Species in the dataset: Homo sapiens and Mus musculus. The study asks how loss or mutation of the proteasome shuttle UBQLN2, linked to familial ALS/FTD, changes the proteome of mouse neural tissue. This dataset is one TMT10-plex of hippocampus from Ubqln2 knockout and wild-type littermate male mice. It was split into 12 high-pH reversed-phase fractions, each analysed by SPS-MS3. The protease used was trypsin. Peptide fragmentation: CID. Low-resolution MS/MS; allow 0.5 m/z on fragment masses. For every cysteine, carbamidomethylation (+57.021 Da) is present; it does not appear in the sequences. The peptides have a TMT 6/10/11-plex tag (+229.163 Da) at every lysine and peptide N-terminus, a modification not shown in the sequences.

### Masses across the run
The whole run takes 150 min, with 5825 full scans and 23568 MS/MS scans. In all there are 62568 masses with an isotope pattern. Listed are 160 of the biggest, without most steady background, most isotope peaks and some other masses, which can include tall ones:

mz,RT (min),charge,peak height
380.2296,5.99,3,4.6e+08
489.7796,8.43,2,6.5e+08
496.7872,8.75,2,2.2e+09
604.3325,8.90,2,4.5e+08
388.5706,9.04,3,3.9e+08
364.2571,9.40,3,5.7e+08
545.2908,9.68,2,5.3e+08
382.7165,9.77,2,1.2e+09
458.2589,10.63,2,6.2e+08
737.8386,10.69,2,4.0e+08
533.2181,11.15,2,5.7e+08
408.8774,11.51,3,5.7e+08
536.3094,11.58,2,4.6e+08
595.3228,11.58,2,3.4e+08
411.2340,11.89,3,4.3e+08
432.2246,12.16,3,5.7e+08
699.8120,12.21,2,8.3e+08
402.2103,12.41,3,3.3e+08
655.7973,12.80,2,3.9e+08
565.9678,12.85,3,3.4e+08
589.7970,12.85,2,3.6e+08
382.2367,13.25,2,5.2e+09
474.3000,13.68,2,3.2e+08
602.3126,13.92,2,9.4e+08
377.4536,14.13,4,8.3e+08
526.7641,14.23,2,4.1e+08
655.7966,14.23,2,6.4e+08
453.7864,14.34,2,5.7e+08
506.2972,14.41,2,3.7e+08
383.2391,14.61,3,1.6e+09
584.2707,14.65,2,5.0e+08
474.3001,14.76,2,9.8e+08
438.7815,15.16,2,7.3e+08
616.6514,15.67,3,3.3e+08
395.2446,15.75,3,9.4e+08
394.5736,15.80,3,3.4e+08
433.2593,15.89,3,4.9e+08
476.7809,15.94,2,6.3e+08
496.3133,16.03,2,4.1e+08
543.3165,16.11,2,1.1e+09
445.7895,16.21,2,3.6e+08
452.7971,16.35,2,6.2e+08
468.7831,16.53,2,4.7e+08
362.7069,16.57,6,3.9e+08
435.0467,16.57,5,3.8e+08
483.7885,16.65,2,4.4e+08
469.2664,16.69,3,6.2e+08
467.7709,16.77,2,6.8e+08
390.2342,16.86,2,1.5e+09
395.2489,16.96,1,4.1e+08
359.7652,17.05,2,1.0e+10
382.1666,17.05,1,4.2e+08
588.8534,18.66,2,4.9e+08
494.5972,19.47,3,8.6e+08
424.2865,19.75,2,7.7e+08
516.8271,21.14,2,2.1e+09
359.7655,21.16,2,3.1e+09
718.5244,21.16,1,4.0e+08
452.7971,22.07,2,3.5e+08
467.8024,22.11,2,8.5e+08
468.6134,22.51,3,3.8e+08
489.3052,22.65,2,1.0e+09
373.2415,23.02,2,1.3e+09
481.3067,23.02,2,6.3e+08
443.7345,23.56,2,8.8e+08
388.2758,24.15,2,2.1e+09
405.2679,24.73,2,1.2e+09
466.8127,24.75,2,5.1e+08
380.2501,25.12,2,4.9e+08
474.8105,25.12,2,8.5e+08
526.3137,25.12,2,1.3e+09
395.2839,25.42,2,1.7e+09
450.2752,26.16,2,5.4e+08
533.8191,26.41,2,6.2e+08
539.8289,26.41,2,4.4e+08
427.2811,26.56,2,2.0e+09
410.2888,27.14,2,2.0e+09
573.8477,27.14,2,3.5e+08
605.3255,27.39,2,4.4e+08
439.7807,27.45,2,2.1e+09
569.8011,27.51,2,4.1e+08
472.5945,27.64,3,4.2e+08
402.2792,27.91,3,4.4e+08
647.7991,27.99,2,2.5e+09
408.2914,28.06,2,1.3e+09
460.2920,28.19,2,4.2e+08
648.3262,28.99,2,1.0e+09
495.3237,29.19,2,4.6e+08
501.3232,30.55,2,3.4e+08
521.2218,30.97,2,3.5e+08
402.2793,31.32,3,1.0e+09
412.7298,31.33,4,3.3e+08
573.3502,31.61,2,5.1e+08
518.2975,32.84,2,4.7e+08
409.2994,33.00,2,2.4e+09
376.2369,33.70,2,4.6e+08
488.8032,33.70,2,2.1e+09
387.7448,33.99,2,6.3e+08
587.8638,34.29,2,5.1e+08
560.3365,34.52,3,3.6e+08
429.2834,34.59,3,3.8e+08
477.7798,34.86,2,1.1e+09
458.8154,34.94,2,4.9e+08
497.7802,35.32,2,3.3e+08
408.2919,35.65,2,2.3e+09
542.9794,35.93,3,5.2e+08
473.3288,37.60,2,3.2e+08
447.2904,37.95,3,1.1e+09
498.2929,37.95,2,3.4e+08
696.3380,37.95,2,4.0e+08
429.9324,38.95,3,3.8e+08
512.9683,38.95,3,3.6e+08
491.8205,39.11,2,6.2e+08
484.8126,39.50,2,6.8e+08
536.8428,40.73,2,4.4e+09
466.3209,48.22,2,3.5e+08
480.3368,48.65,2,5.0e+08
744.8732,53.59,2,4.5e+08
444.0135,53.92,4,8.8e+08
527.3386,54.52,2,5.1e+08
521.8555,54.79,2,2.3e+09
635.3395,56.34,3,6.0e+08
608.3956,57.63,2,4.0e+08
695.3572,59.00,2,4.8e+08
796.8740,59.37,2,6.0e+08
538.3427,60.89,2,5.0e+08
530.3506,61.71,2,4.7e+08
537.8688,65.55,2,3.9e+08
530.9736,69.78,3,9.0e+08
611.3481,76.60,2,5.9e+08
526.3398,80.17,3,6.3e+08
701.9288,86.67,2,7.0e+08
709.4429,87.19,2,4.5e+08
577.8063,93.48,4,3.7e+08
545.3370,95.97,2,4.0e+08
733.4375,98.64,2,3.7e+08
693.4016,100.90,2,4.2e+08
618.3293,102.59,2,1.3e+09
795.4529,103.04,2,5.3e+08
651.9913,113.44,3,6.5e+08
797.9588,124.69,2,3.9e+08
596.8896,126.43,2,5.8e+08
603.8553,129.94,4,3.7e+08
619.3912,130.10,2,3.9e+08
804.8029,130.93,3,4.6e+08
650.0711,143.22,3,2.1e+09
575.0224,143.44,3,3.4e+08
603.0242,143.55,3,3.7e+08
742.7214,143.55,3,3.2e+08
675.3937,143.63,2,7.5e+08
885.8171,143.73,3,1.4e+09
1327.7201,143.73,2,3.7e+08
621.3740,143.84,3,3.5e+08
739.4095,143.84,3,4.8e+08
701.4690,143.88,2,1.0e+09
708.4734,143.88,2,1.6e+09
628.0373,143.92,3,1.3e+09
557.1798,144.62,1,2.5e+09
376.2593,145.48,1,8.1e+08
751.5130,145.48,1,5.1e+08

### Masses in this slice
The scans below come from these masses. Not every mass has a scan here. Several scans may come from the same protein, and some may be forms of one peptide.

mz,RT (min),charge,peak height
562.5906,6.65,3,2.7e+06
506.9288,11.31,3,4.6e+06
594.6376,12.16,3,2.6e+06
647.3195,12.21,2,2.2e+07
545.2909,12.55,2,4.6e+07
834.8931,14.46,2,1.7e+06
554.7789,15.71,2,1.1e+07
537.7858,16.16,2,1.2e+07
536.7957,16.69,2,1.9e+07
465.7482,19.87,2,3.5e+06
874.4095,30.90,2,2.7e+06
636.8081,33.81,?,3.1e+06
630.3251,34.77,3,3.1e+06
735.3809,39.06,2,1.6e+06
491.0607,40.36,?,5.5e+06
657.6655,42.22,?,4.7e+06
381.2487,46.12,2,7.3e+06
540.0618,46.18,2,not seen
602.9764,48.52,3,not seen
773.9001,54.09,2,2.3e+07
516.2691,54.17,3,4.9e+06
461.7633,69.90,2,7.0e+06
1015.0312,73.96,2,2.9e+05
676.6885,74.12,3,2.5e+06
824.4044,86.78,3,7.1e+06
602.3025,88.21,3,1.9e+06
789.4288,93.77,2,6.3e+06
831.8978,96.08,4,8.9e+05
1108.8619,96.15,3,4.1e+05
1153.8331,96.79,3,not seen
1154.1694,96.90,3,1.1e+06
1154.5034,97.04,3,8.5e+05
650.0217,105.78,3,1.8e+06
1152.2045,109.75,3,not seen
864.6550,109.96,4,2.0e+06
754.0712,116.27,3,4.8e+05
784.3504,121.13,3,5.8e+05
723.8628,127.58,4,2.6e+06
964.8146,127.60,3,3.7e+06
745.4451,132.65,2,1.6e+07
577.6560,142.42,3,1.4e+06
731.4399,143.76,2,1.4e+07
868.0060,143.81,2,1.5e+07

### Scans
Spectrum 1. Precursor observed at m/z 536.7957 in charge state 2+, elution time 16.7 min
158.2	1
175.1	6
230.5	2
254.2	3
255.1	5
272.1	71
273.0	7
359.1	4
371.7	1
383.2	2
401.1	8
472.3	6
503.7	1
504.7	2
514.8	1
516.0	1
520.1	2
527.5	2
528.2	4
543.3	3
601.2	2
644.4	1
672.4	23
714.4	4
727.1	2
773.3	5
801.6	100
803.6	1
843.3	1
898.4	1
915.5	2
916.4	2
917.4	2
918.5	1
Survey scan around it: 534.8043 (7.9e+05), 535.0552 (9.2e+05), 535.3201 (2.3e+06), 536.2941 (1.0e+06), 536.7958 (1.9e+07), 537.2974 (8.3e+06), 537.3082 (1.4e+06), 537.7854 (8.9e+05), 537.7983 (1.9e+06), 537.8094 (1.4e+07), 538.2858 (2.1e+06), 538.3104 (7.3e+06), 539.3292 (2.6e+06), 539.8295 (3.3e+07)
Shortlist: {"EIAEEPR": "probable, 95%"}
Peak labels:
  801.6 b5
  272.1 y2
  672.4 b4
  401.1 y3
  175.1 y1
  472.3 b2
  773.3 a5
  255.1 y2-NH3
  359.1 b1
  714.4 y6
  543.3 b3
  254.2 y2-H2O

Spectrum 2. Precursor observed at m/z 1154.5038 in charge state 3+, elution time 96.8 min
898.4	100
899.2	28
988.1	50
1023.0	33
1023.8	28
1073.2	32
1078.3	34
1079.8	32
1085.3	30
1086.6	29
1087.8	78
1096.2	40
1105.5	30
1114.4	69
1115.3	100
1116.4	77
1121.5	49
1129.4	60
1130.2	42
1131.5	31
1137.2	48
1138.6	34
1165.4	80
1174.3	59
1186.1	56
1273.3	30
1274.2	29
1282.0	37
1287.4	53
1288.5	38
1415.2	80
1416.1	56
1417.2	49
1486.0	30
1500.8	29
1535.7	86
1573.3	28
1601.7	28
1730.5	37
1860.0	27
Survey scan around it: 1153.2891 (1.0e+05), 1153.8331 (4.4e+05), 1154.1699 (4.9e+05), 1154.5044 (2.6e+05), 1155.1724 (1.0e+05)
Shortlist: {"SPDLSNQN(deam)SDQANEEWETASESSDFASER with an M+1 precursor": "uncertain, 40%", "SPDLSN(deam)QNSDQANEEWETASESSDFASER with an M+1 precursor": "outside chance, 30%", "SPDLSNQ(deam)NSDQANEEWETASESSDFASER with an M+1 precursor": "outside chance, 10%", "SPDLSNQNSDQANEEWETASESSDFASER with an M+2 precursor": "outside chance, 5%"}
Peak labels (best match):
  898.4 y8
  1535.7 b26++
  1087.8 b17++
  1114.4 y10
  1129.4 b18-H2O++
  1174.3 b19++
  1282.0 b21++
  1730.5 y15 or b14
  1138.6 b18++
  1023.0 y18++
  1086.6 b8 or y19++
  1601.7 b13 or y14

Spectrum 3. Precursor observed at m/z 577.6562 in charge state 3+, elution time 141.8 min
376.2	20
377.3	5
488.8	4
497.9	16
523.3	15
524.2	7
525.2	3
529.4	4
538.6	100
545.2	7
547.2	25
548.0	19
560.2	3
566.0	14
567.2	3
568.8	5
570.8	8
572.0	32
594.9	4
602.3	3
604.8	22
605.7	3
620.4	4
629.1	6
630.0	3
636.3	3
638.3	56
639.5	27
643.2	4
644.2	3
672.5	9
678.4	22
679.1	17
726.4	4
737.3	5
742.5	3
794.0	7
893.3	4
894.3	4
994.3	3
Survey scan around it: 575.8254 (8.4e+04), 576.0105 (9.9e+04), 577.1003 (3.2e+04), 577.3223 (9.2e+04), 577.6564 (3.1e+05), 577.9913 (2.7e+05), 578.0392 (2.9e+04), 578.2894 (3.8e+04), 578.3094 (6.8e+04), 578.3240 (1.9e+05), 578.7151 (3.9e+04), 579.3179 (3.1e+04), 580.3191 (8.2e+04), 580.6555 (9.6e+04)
Shortlist: {"QWVSYTVDFK": "secure, 99%"}
Peak labels:
  538.6 b7-H2O++
  638.3 y3
  547.2 b7++
  604.8 b8++
  678.4 b9++ or y9-H2O++
  376.2 y1
  497.9 b6++
  523.3 y2
  737.3 y4
  377.3 y1 M+1
  488.8 b6-H2O++
  643.2 b3
  893.3 b5
  620.4 y3-H2O
  994.3 b6

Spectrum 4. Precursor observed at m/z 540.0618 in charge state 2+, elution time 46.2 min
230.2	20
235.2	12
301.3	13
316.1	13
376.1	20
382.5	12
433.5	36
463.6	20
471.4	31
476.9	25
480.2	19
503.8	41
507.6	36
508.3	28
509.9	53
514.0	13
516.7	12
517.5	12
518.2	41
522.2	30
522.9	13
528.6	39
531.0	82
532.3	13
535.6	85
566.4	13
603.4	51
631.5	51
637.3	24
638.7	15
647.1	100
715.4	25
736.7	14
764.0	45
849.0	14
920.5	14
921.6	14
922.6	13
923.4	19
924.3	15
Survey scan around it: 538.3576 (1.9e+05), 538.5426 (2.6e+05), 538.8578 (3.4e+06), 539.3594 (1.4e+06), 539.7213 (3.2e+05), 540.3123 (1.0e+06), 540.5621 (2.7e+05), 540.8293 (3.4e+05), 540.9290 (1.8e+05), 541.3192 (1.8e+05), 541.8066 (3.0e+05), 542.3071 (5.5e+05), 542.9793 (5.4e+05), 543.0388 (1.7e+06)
Shortlist: no peptide assigned

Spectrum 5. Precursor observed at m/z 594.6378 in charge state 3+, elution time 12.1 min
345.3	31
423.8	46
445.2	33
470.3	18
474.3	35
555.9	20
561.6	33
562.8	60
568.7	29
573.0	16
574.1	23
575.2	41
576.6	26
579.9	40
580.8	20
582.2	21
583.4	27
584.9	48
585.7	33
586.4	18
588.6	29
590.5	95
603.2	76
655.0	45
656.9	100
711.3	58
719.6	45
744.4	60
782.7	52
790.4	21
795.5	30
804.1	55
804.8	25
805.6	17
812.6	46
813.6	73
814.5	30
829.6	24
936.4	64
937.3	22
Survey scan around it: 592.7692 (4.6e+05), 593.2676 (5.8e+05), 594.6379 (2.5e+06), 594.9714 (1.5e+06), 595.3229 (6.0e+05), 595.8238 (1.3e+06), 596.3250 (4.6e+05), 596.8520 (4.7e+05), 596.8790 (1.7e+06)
Shortlist: {"DEESRPQPSGPPTR": "secure, 99%"}
Peak labels:
  656.9 b10++
  590.5 y11++
  603.2 b3
  936.4 y9
  711.3 y7
  584.9 b8++
  423.8 b5++
  655.0 y12++
  719.6 y13++
  575.2 a3
  474.3 b2
  345.3 b1
  588.6 prec-H2O+++
  804.8 b13++
  937.3 y9 M+1
  470.3 y4

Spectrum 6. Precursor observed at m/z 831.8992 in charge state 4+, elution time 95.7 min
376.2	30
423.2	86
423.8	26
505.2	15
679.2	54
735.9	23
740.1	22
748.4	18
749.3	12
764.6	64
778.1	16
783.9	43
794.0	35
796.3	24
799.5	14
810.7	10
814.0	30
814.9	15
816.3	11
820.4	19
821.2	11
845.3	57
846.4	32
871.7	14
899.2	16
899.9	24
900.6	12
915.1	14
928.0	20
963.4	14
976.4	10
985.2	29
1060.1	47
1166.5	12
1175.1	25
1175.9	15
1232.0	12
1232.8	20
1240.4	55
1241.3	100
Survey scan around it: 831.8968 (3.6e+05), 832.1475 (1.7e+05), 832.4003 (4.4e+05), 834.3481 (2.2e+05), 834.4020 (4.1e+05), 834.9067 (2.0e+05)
Shortlist: {"TESTTTLDSETTSDVGNPDPAMPGGEEK": "probable, 90%"}
Peak labels:
  423.2 y6++
  764.6 y13++
  845.3 y6
  1240.4 b22++
  679.2 y11++
  846.4 y6 M+1
  814.0 y14++
  376.2 y1
  985.2 b17++
  1175.1 b21++
  899.9 b15++
  735.9 y12++
  928.0 b16++
  748.4 y5
  505.2 y2
  871.7 y15++
  963.4 b7
  915.1 y16++
  976.4 y7

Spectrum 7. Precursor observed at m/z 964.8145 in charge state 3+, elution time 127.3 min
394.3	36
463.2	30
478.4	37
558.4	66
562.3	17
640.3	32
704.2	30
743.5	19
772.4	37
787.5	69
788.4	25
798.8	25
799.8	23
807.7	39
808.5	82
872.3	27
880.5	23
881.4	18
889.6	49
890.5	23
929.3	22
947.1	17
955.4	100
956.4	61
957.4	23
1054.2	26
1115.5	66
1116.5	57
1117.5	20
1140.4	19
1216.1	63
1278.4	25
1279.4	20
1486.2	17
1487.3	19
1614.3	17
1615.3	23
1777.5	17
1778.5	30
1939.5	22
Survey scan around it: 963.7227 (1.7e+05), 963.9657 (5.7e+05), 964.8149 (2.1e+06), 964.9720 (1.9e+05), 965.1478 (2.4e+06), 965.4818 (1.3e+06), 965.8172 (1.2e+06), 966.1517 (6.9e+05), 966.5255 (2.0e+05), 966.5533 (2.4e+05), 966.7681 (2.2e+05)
Shortlist: {"LLDGDEGPNTGGMGAYCPAPQVSK": "probable, 90%"}
Peak labels:
  955.4 y7
  787.5 y5
  558.4 y8++
  1115.5 y8
  956.4 y7 M+1
  1116.5 y8 M+1
  889.6 b16++
  807.7 b15++
  772.4 b14++
  478.4 y7++
  394.3 y5++
  463.2 y2
  704.2 y11++
  872.3 b6
  788.4 y5 M+1
  798.8 b15-H2O++
  1278.4 y9
  880.5 b16-H2O++
  929.3 b7
  1279.4 y9 M+1
  1140.4 b9
  743.5 b5 or b13++
  562.3 y3

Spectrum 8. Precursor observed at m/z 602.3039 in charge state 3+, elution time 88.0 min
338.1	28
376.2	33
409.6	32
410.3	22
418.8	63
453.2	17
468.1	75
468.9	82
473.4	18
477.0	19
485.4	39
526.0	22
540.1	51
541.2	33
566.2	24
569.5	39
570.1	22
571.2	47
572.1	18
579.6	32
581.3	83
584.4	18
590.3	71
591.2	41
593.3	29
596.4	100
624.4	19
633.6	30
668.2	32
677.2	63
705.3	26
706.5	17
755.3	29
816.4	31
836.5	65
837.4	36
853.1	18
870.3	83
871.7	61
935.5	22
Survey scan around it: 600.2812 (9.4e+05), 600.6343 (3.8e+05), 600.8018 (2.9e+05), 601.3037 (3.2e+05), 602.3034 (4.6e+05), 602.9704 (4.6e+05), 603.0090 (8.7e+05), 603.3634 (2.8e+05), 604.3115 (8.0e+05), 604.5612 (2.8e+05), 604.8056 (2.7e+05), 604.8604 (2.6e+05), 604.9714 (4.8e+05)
Shortlist: {"YSVGSLVDSQSDYR": "secure, 99%"}
Peak labels:
  596.4 prec-H2O+++
  870.3 y7
  836.5 b6
  677.2 b11++
  540.1 y4
  485.4 y8++
  569.5 b9++
  837.4 b6 M+1
  668.2 y5
  633.6 b10++
  755.3 y6
  338.1 y2
  705.3 b5-H2O
  935.5 b7
  526.0 b8++
  624.4 b10-H2O++
  453.2 y3

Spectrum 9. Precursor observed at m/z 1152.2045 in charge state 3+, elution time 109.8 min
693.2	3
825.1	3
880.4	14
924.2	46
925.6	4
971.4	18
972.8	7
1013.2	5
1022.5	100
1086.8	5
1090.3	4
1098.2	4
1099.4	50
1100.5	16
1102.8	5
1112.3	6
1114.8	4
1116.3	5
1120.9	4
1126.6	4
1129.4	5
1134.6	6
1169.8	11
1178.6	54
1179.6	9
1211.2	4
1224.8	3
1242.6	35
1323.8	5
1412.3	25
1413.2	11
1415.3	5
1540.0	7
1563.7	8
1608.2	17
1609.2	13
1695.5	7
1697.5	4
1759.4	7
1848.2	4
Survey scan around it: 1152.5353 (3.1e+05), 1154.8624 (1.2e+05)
Shortlist: {"VMDEPAVQPSEPVSPSCDYDTETDEAK": "probable, 90%"}
Peak labels:
  1022.5 y7
  1178.6 y19++
  1099.4 b8
  924.2 y14++
  1242.6 y20++
  1412.3 b11
  971.4 b7
  1100.5 b8 M+1
  880.4 y13++
  1413.2 b11 M+1
  1169.8 y19-H2O++ or y19-NH3++
  1563.7 y26++
  1540.0 b26++
  1120.9 y18-H2O++

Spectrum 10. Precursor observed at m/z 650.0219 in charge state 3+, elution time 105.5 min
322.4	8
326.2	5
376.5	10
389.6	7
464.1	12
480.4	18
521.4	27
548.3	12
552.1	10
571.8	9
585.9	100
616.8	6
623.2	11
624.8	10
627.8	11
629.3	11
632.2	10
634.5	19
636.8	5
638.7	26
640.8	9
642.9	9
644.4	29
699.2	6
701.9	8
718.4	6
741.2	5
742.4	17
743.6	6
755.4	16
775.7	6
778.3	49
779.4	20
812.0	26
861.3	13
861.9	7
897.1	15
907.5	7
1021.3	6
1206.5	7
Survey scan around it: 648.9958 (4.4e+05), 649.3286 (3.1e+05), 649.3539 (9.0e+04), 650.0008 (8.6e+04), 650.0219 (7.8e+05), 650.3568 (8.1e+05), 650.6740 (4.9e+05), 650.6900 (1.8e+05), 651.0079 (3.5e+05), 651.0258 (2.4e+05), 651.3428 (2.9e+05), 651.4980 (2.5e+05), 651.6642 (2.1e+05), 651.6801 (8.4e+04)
Shortlist: {"IHYVGQNEPELLVAH": "secure, 99%"}
Peak labels:
  585.9 b8++
  778.3 y7
  521.4 b7++
  812.0 b12++
  779.4 y7 M+1
  634.5 b9++
  480.4 b2
  742.4 b4
  755.4 b11++
  897.1 b14++
  861.3 b13++
  464.1 b6++
  552.1 y5
  322.4 b3++
  1206.5 y11
  389.6 y7++
  907.5 y8
  699.2 b10++
  1021.3 y9
  326.2 y3

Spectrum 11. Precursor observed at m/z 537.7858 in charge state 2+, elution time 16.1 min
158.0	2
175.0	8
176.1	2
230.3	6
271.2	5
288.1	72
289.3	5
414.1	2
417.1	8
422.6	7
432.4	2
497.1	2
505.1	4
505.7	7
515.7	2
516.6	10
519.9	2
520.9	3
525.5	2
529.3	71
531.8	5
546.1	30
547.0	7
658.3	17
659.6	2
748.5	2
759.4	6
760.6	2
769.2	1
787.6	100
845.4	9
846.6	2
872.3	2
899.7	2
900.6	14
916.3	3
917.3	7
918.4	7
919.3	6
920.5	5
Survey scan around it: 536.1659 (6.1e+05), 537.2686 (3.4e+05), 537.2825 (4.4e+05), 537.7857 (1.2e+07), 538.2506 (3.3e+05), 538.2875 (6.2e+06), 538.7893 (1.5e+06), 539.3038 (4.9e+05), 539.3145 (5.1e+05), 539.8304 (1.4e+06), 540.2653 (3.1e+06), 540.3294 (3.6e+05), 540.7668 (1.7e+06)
Shortlist: {"SDPEELR": "favoured, 75%"}
Peak labels:
  787.6 b5
  288.1 y2
  546.1 y4
  658.3 b4
  900.6 b6
  175.0 y1
  417.1 y3
  547.0 y4 M+1
  759.4 a5
  271.2 y2-NH3
  414.1 b2-H2O

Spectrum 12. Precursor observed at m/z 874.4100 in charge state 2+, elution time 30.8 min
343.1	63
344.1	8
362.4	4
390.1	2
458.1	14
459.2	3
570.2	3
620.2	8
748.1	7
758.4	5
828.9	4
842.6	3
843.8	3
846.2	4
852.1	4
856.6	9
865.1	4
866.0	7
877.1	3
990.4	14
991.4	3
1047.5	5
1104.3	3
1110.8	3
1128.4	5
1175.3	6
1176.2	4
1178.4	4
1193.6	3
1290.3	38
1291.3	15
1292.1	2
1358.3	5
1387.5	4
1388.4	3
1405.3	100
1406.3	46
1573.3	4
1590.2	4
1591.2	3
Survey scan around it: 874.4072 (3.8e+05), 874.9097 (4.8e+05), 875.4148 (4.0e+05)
Shortlist: {"CTEQELGGADDPAR": "secure, 99%"}
Peak labels:
  1405.3 b11
  343.1 y3
  1406.3 b11 M+1
  1290.3 b10
  1291.3 b10 M+1
  990.4 b6
  458.1 y4
  620.2 b3
  748.1 b4
  1175.3 b9
  1358.3 y13
  1128.4 y11
  758.4 y8
  1047.5 b7
  1176.2 b9 M+1
  1387.5 b11-H2O
  1104.3 b8
  877.1 b5
  459.2 y4 M+1
  991.4 b6 M+1
  390.1 b1

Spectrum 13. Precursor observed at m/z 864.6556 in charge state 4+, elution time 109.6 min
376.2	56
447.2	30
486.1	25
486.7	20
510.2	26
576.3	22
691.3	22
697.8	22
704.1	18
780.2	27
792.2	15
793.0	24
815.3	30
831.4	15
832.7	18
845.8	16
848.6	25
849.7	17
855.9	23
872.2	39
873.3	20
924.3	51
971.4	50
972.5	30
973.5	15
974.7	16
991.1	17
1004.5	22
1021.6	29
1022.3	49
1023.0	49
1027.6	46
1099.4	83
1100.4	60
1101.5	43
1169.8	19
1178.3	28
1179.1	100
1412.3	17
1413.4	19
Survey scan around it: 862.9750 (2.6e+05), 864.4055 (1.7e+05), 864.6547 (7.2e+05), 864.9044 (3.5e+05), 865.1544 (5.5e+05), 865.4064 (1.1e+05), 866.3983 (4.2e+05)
Shortlist: {"VMDEPAVQPSEPVSPSCDYDTETDEAK with an M+1 precursor": "secure, 99%"}
Peak labels:
  1099.4 b8
  1100.4 b8 M+1
  376.2 y1
  924.3 y14++
  971.4 b7
  1022.3 y16++ or y7
  872.2 b6
  972.5 b7 M+1
  447.2 y2
  1178.3 y19++
  848.6 b14++
  576.3 y3
  691.3 y4
  1004.5 y7-H2O
  873.3 b6 M+1
  704.1 b4
  792.2 y5

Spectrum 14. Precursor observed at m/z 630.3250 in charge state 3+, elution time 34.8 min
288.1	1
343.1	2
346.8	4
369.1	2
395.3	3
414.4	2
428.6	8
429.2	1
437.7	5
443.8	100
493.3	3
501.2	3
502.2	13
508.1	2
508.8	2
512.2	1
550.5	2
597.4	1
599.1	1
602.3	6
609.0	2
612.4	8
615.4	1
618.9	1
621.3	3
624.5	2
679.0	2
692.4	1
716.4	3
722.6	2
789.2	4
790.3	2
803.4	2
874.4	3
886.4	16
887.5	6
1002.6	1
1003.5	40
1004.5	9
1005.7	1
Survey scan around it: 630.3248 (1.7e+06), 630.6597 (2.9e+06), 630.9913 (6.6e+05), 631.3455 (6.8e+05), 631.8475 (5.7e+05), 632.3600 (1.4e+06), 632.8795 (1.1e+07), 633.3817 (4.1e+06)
Shortlist: {"QETQSAEPPPPEPPR": "secure, 99%"}
Peak labels:
  443.8 y8++
  1003.5 b7
  886.4 y8
  502.2 b7++
  1004.5 b7 M+1
  887.5 y8 M+1
  346.8 y6++
  789.2 y7
  874.4 b6
  395.3 y7++
  716.4 b4
  493.3 b7-H2O++
  624.5 prec-H2O+++
  369.1 y3
  790.3 y7 M+1

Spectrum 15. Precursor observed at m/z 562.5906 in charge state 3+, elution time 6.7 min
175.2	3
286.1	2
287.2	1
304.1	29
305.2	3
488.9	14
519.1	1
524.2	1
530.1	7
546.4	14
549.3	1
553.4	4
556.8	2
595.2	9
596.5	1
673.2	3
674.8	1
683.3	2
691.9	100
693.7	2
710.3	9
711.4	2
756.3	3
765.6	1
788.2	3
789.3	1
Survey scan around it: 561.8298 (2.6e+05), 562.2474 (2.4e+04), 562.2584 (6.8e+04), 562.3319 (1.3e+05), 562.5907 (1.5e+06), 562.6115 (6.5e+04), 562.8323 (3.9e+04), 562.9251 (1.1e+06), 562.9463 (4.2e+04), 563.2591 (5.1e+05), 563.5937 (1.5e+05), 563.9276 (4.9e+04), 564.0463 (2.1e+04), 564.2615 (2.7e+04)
Shortlist: {"YSDDGNRETDER": "probable, 90%"}
Peak labels:
  691.9 b10++
  304.1 y2
  546.4 y9++
  488.9 y8++
  710.3 b4
  595.2 b3
  756.3 b11++
  788.2 y6-NH3
  175.2 y1
  711.4 b4 M+1
  789.3 y6-NH3 M+1

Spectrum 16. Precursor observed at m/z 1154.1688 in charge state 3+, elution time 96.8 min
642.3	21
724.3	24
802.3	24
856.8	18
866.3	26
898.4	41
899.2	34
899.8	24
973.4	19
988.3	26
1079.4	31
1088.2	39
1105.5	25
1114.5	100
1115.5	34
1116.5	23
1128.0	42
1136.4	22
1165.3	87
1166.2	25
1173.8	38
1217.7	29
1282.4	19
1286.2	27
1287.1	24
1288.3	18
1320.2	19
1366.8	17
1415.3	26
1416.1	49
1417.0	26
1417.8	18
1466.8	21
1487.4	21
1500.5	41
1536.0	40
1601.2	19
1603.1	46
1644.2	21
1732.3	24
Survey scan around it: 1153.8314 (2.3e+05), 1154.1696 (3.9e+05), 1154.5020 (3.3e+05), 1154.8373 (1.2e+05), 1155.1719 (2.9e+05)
Shortlist: {"SPDLSNQNSDQAN(deam)EEWETASESSDFASER": "outside chance, 25%", "SPDLSNQNSDQANEEWETASESSDFASER with an M+1 precursor": "outside chance, 20%", "SPDLSNQN(deam)SDQANEEWETASESSDFASER": "outside chance, 15%", "SPDLSNQNSDQ(deam)ANEEWETASESSDFASER": "outside chance, 10%"}
Peak labels (best match):
  1114.5 y10
  898.4 y8
  1500.5 b25++
  1536.0 b26++
  1088.2 b17++
  1173.8 b19++
  1115.5 y10 M+1
  1217.7 b20++
  1286.2 y12
  988.3 y17++
  1415.3 y13
  866.3 y15++ or b14++
  1287.1 y12 M+1
  724.3 y6
  1644.2 b28++
  1466.8 y26++
  642.3 b4
  1282.4 b21++
  856.8 b14-H2O++ or y15-H2O++
  1366.8 y24++

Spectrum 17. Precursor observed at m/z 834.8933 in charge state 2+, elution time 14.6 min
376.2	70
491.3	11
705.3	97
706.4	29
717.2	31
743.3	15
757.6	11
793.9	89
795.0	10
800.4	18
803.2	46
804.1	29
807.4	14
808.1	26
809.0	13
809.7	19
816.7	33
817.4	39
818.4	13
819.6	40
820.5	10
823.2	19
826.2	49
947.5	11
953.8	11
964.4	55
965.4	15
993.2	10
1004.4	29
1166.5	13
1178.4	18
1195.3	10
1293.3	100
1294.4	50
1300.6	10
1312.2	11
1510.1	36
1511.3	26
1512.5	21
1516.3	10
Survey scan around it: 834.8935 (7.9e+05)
Shortlist: {"GSESDCSPEDK": "secure, 99%"}
Peak labels:
  1293.3 b10
  705.3 b5
  376.2 y1
  964.4 y6
  1294.4 b10 M+1
  826.2 prec-H2O++
  717.2 y4
  706.4 b5 M+1
  1178.4 b9
  965.4 y6 M+1
  1166.5 y8
  947.5 y6-NH3
  491.3 y2

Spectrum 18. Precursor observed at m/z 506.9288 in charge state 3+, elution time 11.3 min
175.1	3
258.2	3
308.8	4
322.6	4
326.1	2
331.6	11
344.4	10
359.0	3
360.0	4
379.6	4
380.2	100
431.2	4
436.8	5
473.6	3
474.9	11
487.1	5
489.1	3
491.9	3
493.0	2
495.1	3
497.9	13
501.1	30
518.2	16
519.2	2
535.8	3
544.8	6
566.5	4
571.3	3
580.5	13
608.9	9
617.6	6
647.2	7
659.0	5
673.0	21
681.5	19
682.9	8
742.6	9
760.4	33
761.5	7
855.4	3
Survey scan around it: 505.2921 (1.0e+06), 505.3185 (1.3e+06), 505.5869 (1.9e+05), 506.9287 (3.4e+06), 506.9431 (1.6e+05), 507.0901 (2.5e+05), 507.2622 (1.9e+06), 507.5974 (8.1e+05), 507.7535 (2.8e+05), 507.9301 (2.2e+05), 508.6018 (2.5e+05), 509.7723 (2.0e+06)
Shortlist: {"EREDLESAGQR": "secure, 99%"}
Peak labels:
  380.2 b4++
  760.4 y7
  673.0 b10++
  518.2 y5
  580.5 b8++ or y10++
  608.9 b9++
  761.5 y7 M+1
  647.2 y6
  544.8 b7++
  436.8 b5++
  431.2 y4
  322.6 b3++
  258.2 b2++
  175.1 y1
  855.4 b5-NH3
  359.0 b1
  519.2 y5 M+1

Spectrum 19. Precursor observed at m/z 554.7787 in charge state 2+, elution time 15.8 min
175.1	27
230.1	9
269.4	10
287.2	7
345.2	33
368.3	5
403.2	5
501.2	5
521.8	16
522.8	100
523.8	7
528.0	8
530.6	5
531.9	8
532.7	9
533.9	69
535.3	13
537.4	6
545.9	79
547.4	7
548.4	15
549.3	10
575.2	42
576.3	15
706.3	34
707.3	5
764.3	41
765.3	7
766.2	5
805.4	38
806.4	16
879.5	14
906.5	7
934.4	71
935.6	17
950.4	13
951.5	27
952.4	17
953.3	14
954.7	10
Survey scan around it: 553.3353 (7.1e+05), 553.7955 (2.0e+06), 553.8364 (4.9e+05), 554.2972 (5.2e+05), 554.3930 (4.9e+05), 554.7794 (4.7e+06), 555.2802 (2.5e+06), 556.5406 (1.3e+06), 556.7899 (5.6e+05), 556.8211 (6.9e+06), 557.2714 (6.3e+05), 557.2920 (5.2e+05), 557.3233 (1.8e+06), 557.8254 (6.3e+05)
Shortlist: {"DTEMVER": "secure, 98%"}
Peak labels:
  545.9 prec-H2O++
  934.4 b6
  575.2 b3
  764.3 y6
  805.4 b5
  706.3 b4
  345.2 b1
  175.1 y1
  935.6 b6 M+1
  806.4 b5 M+1
  576.3 b3 M+1
  765.3 y6 M+1
  906.5 a6
  547.4 a3
  287.2 y2-NH3
  403.2 y3
  707.3 b4 M+1

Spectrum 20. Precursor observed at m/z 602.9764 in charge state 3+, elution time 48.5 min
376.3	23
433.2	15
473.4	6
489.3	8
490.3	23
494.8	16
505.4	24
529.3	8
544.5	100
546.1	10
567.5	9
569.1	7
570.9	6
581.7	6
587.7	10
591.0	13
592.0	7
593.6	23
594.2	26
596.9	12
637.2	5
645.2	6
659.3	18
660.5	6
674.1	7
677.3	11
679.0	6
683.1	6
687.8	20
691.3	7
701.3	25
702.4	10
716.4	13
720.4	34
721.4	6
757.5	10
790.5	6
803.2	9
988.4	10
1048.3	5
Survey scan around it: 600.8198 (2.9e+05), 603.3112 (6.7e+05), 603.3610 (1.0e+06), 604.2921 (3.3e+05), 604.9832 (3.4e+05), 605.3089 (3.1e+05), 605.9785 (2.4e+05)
Shortlist: {"DSLEEGQVDDGGK": "secure, 99%"}
Peak labels:
  544.5 b8++
  720.4 y5
  490.3 y3
  376.3 y1
  687.8 b11++
  659.3 b10++
  494.8 b7++
  433.2 y2
  716.4 b12++
  596.9 prec-H2O+++
  988.4 b7
  803.2 b5
  567.5 y9++
  679.0 b11-H2O++
  473.4 y3-NH3
  721.4 y5 M+1

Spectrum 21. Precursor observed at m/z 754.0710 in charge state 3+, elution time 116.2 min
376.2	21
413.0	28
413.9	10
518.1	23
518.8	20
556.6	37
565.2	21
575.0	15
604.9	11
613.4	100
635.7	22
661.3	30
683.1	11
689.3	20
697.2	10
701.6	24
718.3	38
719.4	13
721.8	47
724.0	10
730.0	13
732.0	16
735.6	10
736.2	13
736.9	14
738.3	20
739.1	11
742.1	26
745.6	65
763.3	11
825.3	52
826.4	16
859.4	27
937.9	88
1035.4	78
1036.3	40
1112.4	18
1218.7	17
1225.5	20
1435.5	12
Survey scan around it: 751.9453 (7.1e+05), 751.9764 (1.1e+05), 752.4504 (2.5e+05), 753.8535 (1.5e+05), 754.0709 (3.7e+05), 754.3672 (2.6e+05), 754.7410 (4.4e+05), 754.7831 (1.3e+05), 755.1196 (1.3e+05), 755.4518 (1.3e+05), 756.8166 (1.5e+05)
Shortlist: {"DTTNPTPGVLPLPPPQACR": "probable, 90%"}
Peak labels:
  613.4 b10++
  1035.4 y9
  825.3 y7
  1036.3 y9 M+1
  718.3 b12++
  556.6 b9++
  661.3 b4
  413.0 y7++
  859.4 b6
  701.6 y13++
  518.1 y9++
  1225.5 b10
  1112.4 b9
  826.4 y7 M+1
  575.0 y10++

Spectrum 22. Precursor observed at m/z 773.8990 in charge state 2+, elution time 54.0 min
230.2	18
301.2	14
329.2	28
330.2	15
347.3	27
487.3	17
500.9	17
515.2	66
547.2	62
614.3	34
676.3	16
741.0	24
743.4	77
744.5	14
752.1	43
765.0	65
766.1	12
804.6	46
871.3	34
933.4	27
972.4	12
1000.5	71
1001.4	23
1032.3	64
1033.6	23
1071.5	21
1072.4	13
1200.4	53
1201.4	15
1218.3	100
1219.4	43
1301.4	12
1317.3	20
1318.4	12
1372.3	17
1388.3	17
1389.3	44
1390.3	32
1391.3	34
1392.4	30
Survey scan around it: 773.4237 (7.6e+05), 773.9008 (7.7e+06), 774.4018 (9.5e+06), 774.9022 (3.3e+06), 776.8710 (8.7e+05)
Shortlist: {"VGEVEQEAETAR": "secure, 99%"}
Peak labels:
  1218.3 y11
  743.4 b5
  1000.5 b7
  515.2 b3
  765.0 prec-H2O++
  1032.3 y9
  547.2 y5
  1200.4 b9
  804.6 y7
  1219.4 y11 M+1
  614.3 b4
  871.3 b6
  329.2 b1
  933.4 y8
  347.3 y3
  1001.4 b7 M+1
  1071.5 b8
  487.3 a3
  676.3 y6
  1201.4 b9 M+1
  301.2 a1
  744.5 b5 M+1
  1072.4 b8 M+1
  972.4 a7
  1301.4 b10

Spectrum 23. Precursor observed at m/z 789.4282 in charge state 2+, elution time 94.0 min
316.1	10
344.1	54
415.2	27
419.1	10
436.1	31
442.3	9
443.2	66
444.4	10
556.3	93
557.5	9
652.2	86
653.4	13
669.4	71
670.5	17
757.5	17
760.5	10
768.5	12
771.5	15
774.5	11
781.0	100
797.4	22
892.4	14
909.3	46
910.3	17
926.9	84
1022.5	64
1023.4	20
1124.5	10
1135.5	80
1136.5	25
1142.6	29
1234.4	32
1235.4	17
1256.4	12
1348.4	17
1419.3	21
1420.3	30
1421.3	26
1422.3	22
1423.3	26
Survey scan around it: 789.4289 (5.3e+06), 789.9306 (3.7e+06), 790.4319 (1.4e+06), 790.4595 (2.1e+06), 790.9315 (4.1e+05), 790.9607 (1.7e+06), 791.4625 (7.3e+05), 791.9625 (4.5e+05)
Shortlist: {"NVLIQESENFR": "secure, 99%"}
Peak labels:
  556.3 b3
  652.2 y5
  1135.5 y9
  669.4 b4
  443.2 b2
  1022.5 y8
  344.1 b1
  909.3 y7
  1234.4 y10
  436.1 y3
  1142.6 b8
  415.2 a2
  1136.5 y9 M+1
  797.4 b5
  1023.4 y8 M+1
  910.3 y7 M+1
  670.5 b4 M+1
  1235.4 y10 M+1
  653.4 y5 M+1
  1256.4 b9
  419.1 y3-NH3
  1124.5 b8-H2O
  444.4 b2 M+1
  316.1 a1

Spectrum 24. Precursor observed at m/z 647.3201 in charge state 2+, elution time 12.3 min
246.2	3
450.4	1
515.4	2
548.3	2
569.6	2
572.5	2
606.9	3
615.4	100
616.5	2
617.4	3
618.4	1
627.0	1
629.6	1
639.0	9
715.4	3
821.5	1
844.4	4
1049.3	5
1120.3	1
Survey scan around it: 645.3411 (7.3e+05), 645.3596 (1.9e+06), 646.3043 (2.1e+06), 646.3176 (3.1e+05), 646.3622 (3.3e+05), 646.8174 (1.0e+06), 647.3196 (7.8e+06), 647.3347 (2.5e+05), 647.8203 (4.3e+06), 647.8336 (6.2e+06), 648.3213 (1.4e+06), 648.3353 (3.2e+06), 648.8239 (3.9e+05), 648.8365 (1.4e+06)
Shortlist: {"NELEEM(ox)QR": "probable, 90%"}
Peak labels:
  844.4 b5
  715.4 b4
  569.6 b3-NH3

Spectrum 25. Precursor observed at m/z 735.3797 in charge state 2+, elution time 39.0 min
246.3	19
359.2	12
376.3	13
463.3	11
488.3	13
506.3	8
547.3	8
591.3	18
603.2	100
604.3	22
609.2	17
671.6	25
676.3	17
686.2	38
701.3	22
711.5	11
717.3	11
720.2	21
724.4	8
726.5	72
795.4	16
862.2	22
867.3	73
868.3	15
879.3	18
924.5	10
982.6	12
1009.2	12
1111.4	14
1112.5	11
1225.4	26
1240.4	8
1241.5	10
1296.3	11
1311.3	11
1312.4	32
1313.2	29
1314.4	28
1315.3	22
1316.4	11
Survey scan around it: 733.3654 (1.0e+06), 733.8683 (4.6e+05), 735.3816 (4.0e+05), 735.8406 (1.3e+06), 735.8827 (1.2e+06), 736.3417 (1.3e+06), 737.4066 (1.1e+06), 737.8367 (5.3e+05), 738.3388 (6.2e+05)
Shortlist: {"EEDFEQSK": "secure, 99%"}
Peak labels:
  603.2 b3
  867.3 y5
  726.5 prec-H2O++
  604.3 b3 M+1
  720.2 y4
  591.3 y3
  879.3 b5
  868.3 y5 M+1
  1111.4 y7
  376.3 y1
  488.3 b2
  982.6 y6
  359.2 b1
  1112.5 y7 M+1
  463.3 y2
  547.3 y7-H2O++

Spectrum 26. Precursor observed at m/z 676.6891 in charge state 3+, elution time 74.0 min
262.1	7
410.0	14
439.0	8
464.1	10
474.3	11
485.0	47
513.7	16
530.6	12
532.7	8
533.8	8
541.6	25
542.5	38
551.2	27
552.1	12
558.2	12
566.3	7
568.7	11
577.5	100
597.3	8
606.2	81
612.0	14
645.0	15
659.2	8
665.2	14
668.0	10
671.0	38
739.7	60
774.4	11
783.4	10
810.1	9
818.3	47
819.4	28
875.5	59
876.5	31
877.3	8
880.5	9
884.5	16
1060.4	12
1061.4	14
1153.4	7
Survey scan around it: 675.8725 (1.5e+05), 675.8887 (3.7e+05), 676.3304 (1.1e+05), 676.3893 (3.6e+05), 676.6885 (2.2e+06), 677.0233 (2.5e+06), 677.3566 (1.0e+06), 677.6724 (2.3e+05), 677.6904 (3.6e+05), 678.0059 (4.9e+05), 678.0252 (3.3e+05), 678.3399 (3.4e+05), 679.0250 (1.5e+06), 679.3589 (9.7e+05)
Shortlist: {"AVGTPGANAGGAGPGISAMSR": "secure, 99%"}
Peak labels:
  577.5 b12++
  606.2 b13++
  739.7 b16++
  818.3 y8
  819.4 y8 M+1
  551.2 y5
  541.6 b11++
  513.7 b10++
  552.1 y5 M+1
  1060.4 y12
  530.6 y12++
  558.2 b4
  568.7 b12-H2O++ or b12-NH3++
  783.4 b7
  464.1 y4
  880.5 b8-NH3
  532.7 b11-H2O++
  659.2 y15++
  566.3 y13++
  1153.4 b12
  262.1 y2

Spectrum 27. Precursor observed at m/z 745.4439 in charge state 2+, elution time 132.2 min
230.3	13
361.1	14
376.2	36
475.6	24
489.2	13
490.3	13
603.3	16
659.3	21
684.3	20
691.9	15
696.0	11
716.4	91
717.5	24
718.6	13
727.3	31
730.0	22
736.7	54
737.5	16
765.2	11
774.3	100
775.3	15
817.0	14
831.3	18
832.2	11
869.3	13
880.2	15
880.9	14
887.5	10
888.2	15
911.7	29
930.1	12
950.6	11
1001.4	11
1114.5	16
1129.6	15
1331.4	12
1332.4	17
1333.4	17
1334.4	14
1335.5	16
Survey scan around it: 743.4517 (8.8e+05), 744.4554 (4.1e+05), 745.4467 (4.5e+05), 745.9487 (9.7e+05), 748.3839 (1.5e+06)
Shortlist: {"MNALDLNLK": "secure, 99%"}
Peak labels:
  774.3 b5
  716.4 y4
  736.7 prec-H2O++
  376.2 y1
  717.5 y4 M+1
  659.3 b4
  831.3 y5
  1114.5 b8
  603.3 y3
  775.3 b5 M+1
  1129.6 y8
  361.1 b1
  869.3 b6-H2O
  489.2 y2
  832.2 y5 M+1
  1001.4 b7
  887.5 b6

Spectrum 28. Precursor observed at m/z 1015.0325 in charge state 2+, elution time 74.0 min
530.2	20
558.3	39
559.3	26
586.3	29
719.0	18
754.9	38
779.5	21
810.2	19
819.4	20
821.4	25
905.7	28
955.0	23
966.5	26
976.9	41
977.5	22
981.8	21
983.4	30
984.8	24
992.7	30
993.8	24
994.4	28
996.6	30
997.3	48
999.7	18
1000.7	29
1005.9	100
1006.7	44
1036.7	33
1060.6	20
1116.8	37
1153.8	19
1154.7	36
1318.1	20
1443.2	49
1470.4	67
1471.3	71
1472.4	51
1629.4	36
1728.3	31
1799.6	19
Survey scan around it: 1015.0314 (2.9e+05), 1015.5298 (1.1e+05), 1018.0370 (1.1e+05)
Shortlist: {"AVGTPGANAGGAGPGISAMSR with an M+1 precursor": "uncertain, 55%"}
Peak labels:
  1005.9 prec-H2O++
  1471.3 y17 M+1
  1470.4 y17
  558.3 b4
  530.2 a4
  1060.6 y12
  1153.8 b12

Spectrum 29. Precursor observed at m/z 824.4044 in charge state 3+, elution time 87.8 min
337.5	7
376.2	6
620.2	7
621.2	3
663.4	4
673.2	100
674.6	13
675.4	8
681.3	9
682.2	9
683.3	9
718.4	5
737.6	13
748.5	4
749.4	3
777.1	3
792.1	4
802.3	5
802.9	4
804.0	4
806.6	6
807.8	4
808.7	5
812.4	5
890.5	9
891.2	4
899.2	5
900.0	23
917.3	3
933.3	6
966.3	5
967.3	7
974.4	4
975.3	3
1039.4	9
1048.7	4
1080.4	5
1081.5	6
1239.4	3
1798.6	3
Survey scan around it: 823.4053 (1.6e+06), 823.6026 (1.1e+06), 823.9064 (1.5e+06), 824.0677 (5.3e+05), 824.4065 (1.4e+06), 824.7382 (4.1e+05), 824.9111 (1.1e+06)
Shortlist: {"ESSSPESFGTEEGDEPSLK with an M+1 precursor": "secure, 99%"}
Peak labels:
  673.2 y4
  890.5 b15-H2O++
  1039.4 b18-H2O++ or b18-NH3++
  620.2 b4
  376.2 y1
  933.3 b7
  1080.4 b8
  802.3 y5
  974.4 y7
  621.2 b4 M+1

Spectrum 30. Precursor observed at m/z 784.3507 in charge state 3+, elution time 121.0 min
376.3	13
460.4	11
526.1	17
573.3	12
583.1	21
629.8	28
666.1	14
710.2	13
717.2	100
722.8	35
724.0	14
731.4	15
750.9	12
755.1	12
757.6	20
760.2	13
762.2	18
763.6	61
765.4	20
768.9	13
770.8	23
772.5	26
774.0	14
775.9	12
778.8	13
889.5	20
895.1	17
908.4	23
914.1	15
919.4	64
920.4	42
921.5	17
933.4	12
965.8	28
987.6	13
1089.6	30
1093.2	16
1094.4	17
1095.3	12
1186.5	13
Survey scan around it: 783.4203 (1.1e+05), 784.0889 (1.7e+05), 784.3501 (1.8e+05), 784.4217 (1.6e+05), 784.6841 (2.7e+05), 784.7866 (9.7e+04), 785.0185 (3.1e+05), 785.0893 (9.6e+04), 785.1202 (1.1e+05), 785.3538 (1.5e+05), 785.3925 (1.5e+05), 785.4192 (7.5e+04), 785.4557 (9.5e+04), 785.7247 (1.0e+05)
Shortlist: {"EESSEQPELCYDEFGFR": "probable, 90%"}
Peak labels:
  717.2 y11++
  919.4 b6
  920.4 b6 M+1
  629.8 b9++
  526.1 y4
  1093.2 y8
  710.2 b10++
  573.3 b8++
  933.4 y7

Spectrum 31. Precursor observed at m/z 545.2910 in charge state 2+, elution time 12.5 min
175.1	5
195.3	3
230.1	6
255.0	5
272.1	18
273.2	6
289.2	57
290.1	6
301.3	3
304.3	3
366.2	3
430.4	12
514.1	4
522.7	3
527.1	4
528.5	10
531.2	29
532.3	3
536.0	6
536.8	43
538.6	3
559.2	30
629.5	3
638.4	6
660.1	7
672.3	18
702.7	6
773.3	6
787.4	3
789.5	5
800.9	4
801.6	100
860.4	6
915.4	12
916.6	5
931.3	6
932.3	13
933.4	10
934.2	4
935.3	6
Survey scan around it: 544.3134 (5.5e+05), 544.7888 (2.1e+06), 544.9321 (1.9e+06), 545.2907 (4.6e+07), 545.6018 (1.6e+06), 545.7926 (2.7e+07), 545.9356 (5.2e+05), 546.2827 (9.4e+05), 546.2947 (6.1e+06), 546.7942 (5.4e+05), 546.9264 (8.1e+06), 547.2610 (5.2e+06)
Shortlist: {"AEEIENR": "secure, 99%"}
Peak labels:
  801.6 b5
  289.2 y2
  559.2 b3
  531.2 y4 or a3
  672.3 b4
  272.1 y2-NH3
  915.4 b6
  430.4 b2
  916.6 b6 M+1
  175.1 y1
  789.5 y6
  301.3 b1

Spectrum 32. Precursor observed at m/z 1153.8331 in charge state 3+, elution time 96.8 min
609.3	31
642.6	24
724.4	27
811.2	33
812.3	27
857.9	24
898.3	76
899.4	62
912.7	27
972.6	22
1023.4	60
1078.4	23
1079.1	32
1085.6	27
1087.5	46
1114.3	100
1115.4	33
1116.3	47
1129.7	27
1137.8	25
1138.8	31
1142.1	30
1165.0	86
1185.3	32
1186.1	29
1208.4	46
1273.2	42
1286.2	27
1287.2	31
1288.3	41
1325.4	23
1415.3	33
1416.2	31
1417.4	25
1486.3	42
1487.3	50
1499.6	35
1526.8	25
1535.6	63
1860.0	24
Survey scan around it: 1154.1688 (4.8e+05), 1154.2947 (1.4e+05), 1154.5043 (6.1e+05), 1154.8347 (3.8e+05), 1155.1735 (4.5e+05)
Shortlist: {"SPDLSNQNSDQANEEWETASESSDFASER": "probable, 90%"}
Peak labels:
  1114.3 y10
  898.3 y8
  1535.6 b26++
  1023.4 y18++ or b16++
  1087.5 b17++
  1486.3 b12
  1499.6 b25++
  1115.4 y10 M+1
  1415.3 y13
  811.2 y7
  1185.3 y11
  1287.2 b10
  1416.2 y13 M+1
  609.3 y5
  1186.1 y11 M+1
  724.4 y6
  1286.2 y12
  1085.6 b8
  1137.8 b18++
  1325.4 b22++
  1078.4 b17-H2O++ or y19-NH3++

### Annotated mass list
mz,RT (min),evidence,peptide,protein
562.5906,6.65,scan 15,YSDDGNRETDER,Relch
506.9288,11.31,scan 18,EREDLESAGQR,Cracd
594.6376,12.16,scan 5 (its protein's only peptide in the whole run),DEESRPQPSGPPTR,Ercc1 (rests on one peptide)
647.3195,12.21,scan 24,NELEEM(ox)QR,Snap25
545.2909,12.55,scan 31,AEEIENR,Ppfia2
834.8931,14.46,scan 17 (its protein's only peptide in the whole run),GSESDCSPEDK,Gpatch8 (rests on one peptide)
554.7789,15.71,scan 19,DTEMVER,Dock7
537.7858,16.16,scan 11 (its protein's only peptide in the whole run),SDPEELR (uncertain),"GOLGB1, if the peptide is right (rests on one peptide)"
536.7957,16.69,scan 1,EIAEEPR,Cracd (or a close relative)
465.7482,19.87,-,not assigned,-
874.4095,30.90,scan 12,CTEQELGGADDPAR,Cracd
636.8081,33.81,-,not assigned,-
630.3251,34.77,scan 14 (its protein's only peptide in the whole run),QETQSAEPPPPEPPR,Cd99l2 (rests on one peptide)
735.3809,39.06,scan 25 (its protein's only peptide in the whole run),EEDFEQSK,Tcf20 (rests on one peptide)
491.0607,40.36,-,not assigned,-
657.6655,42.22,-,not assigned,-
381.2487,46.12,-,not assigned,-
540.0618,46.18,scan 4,not assigned,-
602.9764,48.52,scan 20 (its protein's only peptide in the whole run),DSLEEGQVDDGGK,Tmcc1 (rests on one peptide)
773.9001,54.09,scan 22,VGEVEQEAETAR,Ppfia2
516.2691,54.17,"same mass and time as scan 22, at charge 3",VGEVEQEAETAR,Ppfia2
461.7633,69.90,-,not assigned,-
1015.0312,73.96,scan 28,AVGTPGANAGGAGPGISAMSR with an M+1 precursor (uncertain),"Prrc2a, if the peptide is right"
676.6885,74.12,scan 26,AVGTPGANAGGAGPGISAMSR,Prrc2a
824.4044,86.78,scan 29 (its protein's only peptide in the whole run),ESSSPESFGTEEGDEPSLK with an M+1 precursor,Mgrn1 (rests on one peptide)
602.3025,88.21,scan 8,YSVGSLVDSQSDYR,Ppfia2
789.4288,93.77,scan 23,NVLIQESENFR,Ppfia2
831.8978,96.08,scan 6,TESTTTLDSETTSDVGNPDPAMPGGEEK,Cracd
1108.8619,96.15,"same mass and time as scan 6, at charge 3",TESTTTLDSETTSDVGNPDPAMPGGEEK,Cracd
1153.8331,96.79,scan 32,SPDLSNQNSDQANEEWETASESSDFASER,Prrc2a
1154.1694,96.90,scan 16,SPDLSNQNSDQAN(deam)EEWETASESSDFASER (only a guess),"Prrc2a, if the peptide is right"
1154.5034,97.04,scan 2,SPDLSNQN(deam)SDQANEEWETASESSDFASER with an M+1 precursor (uncertain),Prrc2a
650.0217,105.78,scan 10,IHYVGQNEPELLVAH,Hmox2
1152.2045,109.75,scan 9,VMDEPAVQPSEPVSPSCDYDTETDEAK,Dgkh
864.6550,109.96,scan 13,VMDEPAVQPSEPVSPSCDYDTETDEAK with an M+1 precursor,Dgkh
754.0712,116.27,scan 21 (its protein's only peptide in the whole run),DTTNPTPGVLPLPPPQACR,Magi2 (rests on one peptide)
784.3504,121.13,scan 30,EESSEQPELCYDEFGFR,Sgsm3
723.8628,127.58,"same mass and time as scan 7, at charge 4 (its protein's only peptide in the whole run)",LLDGDEGPNTGGMGAYCPAPQVSK,Gart (rests on one peptide)
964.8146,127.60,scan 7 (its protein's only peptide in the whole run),LLDGDEGPNTGGMGAYCPAPQVSK,Gart (rests on one peptide)
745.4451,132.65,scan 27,MNALDLNLK,Hmox2
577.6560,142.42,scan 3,QWVSYTVDFK,Sort1
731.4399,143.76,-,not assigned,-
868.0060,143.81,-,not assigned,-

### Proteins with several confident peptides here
- Scans 1, 6, 12 and 18: 4 peptides of Capping protein-inhibiting regulator of actin dynamics (Cracd, Q5PR69). These scans cover residues 316-329, 523-540 and 875-902 of its 1291 residues. 1 of the peptides could also come from a close relative.
- Scans 2, 26 and 32: 2 peptides of Protein PRRC2A (Prrc2a, Q7TSC1). These scans cover residues 1302-1330 and 1346-1366 of its 2158 residues. Scans 16 and 28 may belong here too.
- Scans 8, 22, 23 and 31: 4 peptides of Liprin-alpha-2 (Ppfia2, Q8BSS9). These scans cover residues 298-309, 495-505, 557-570 and 678-684 of its 1257 residues.
- Scans 10 and 27: 2 peptides of Heme oxygenase 2 (Hmox2, O70252). These scans cover residues 137-151 and 205-213 of its 315 residues.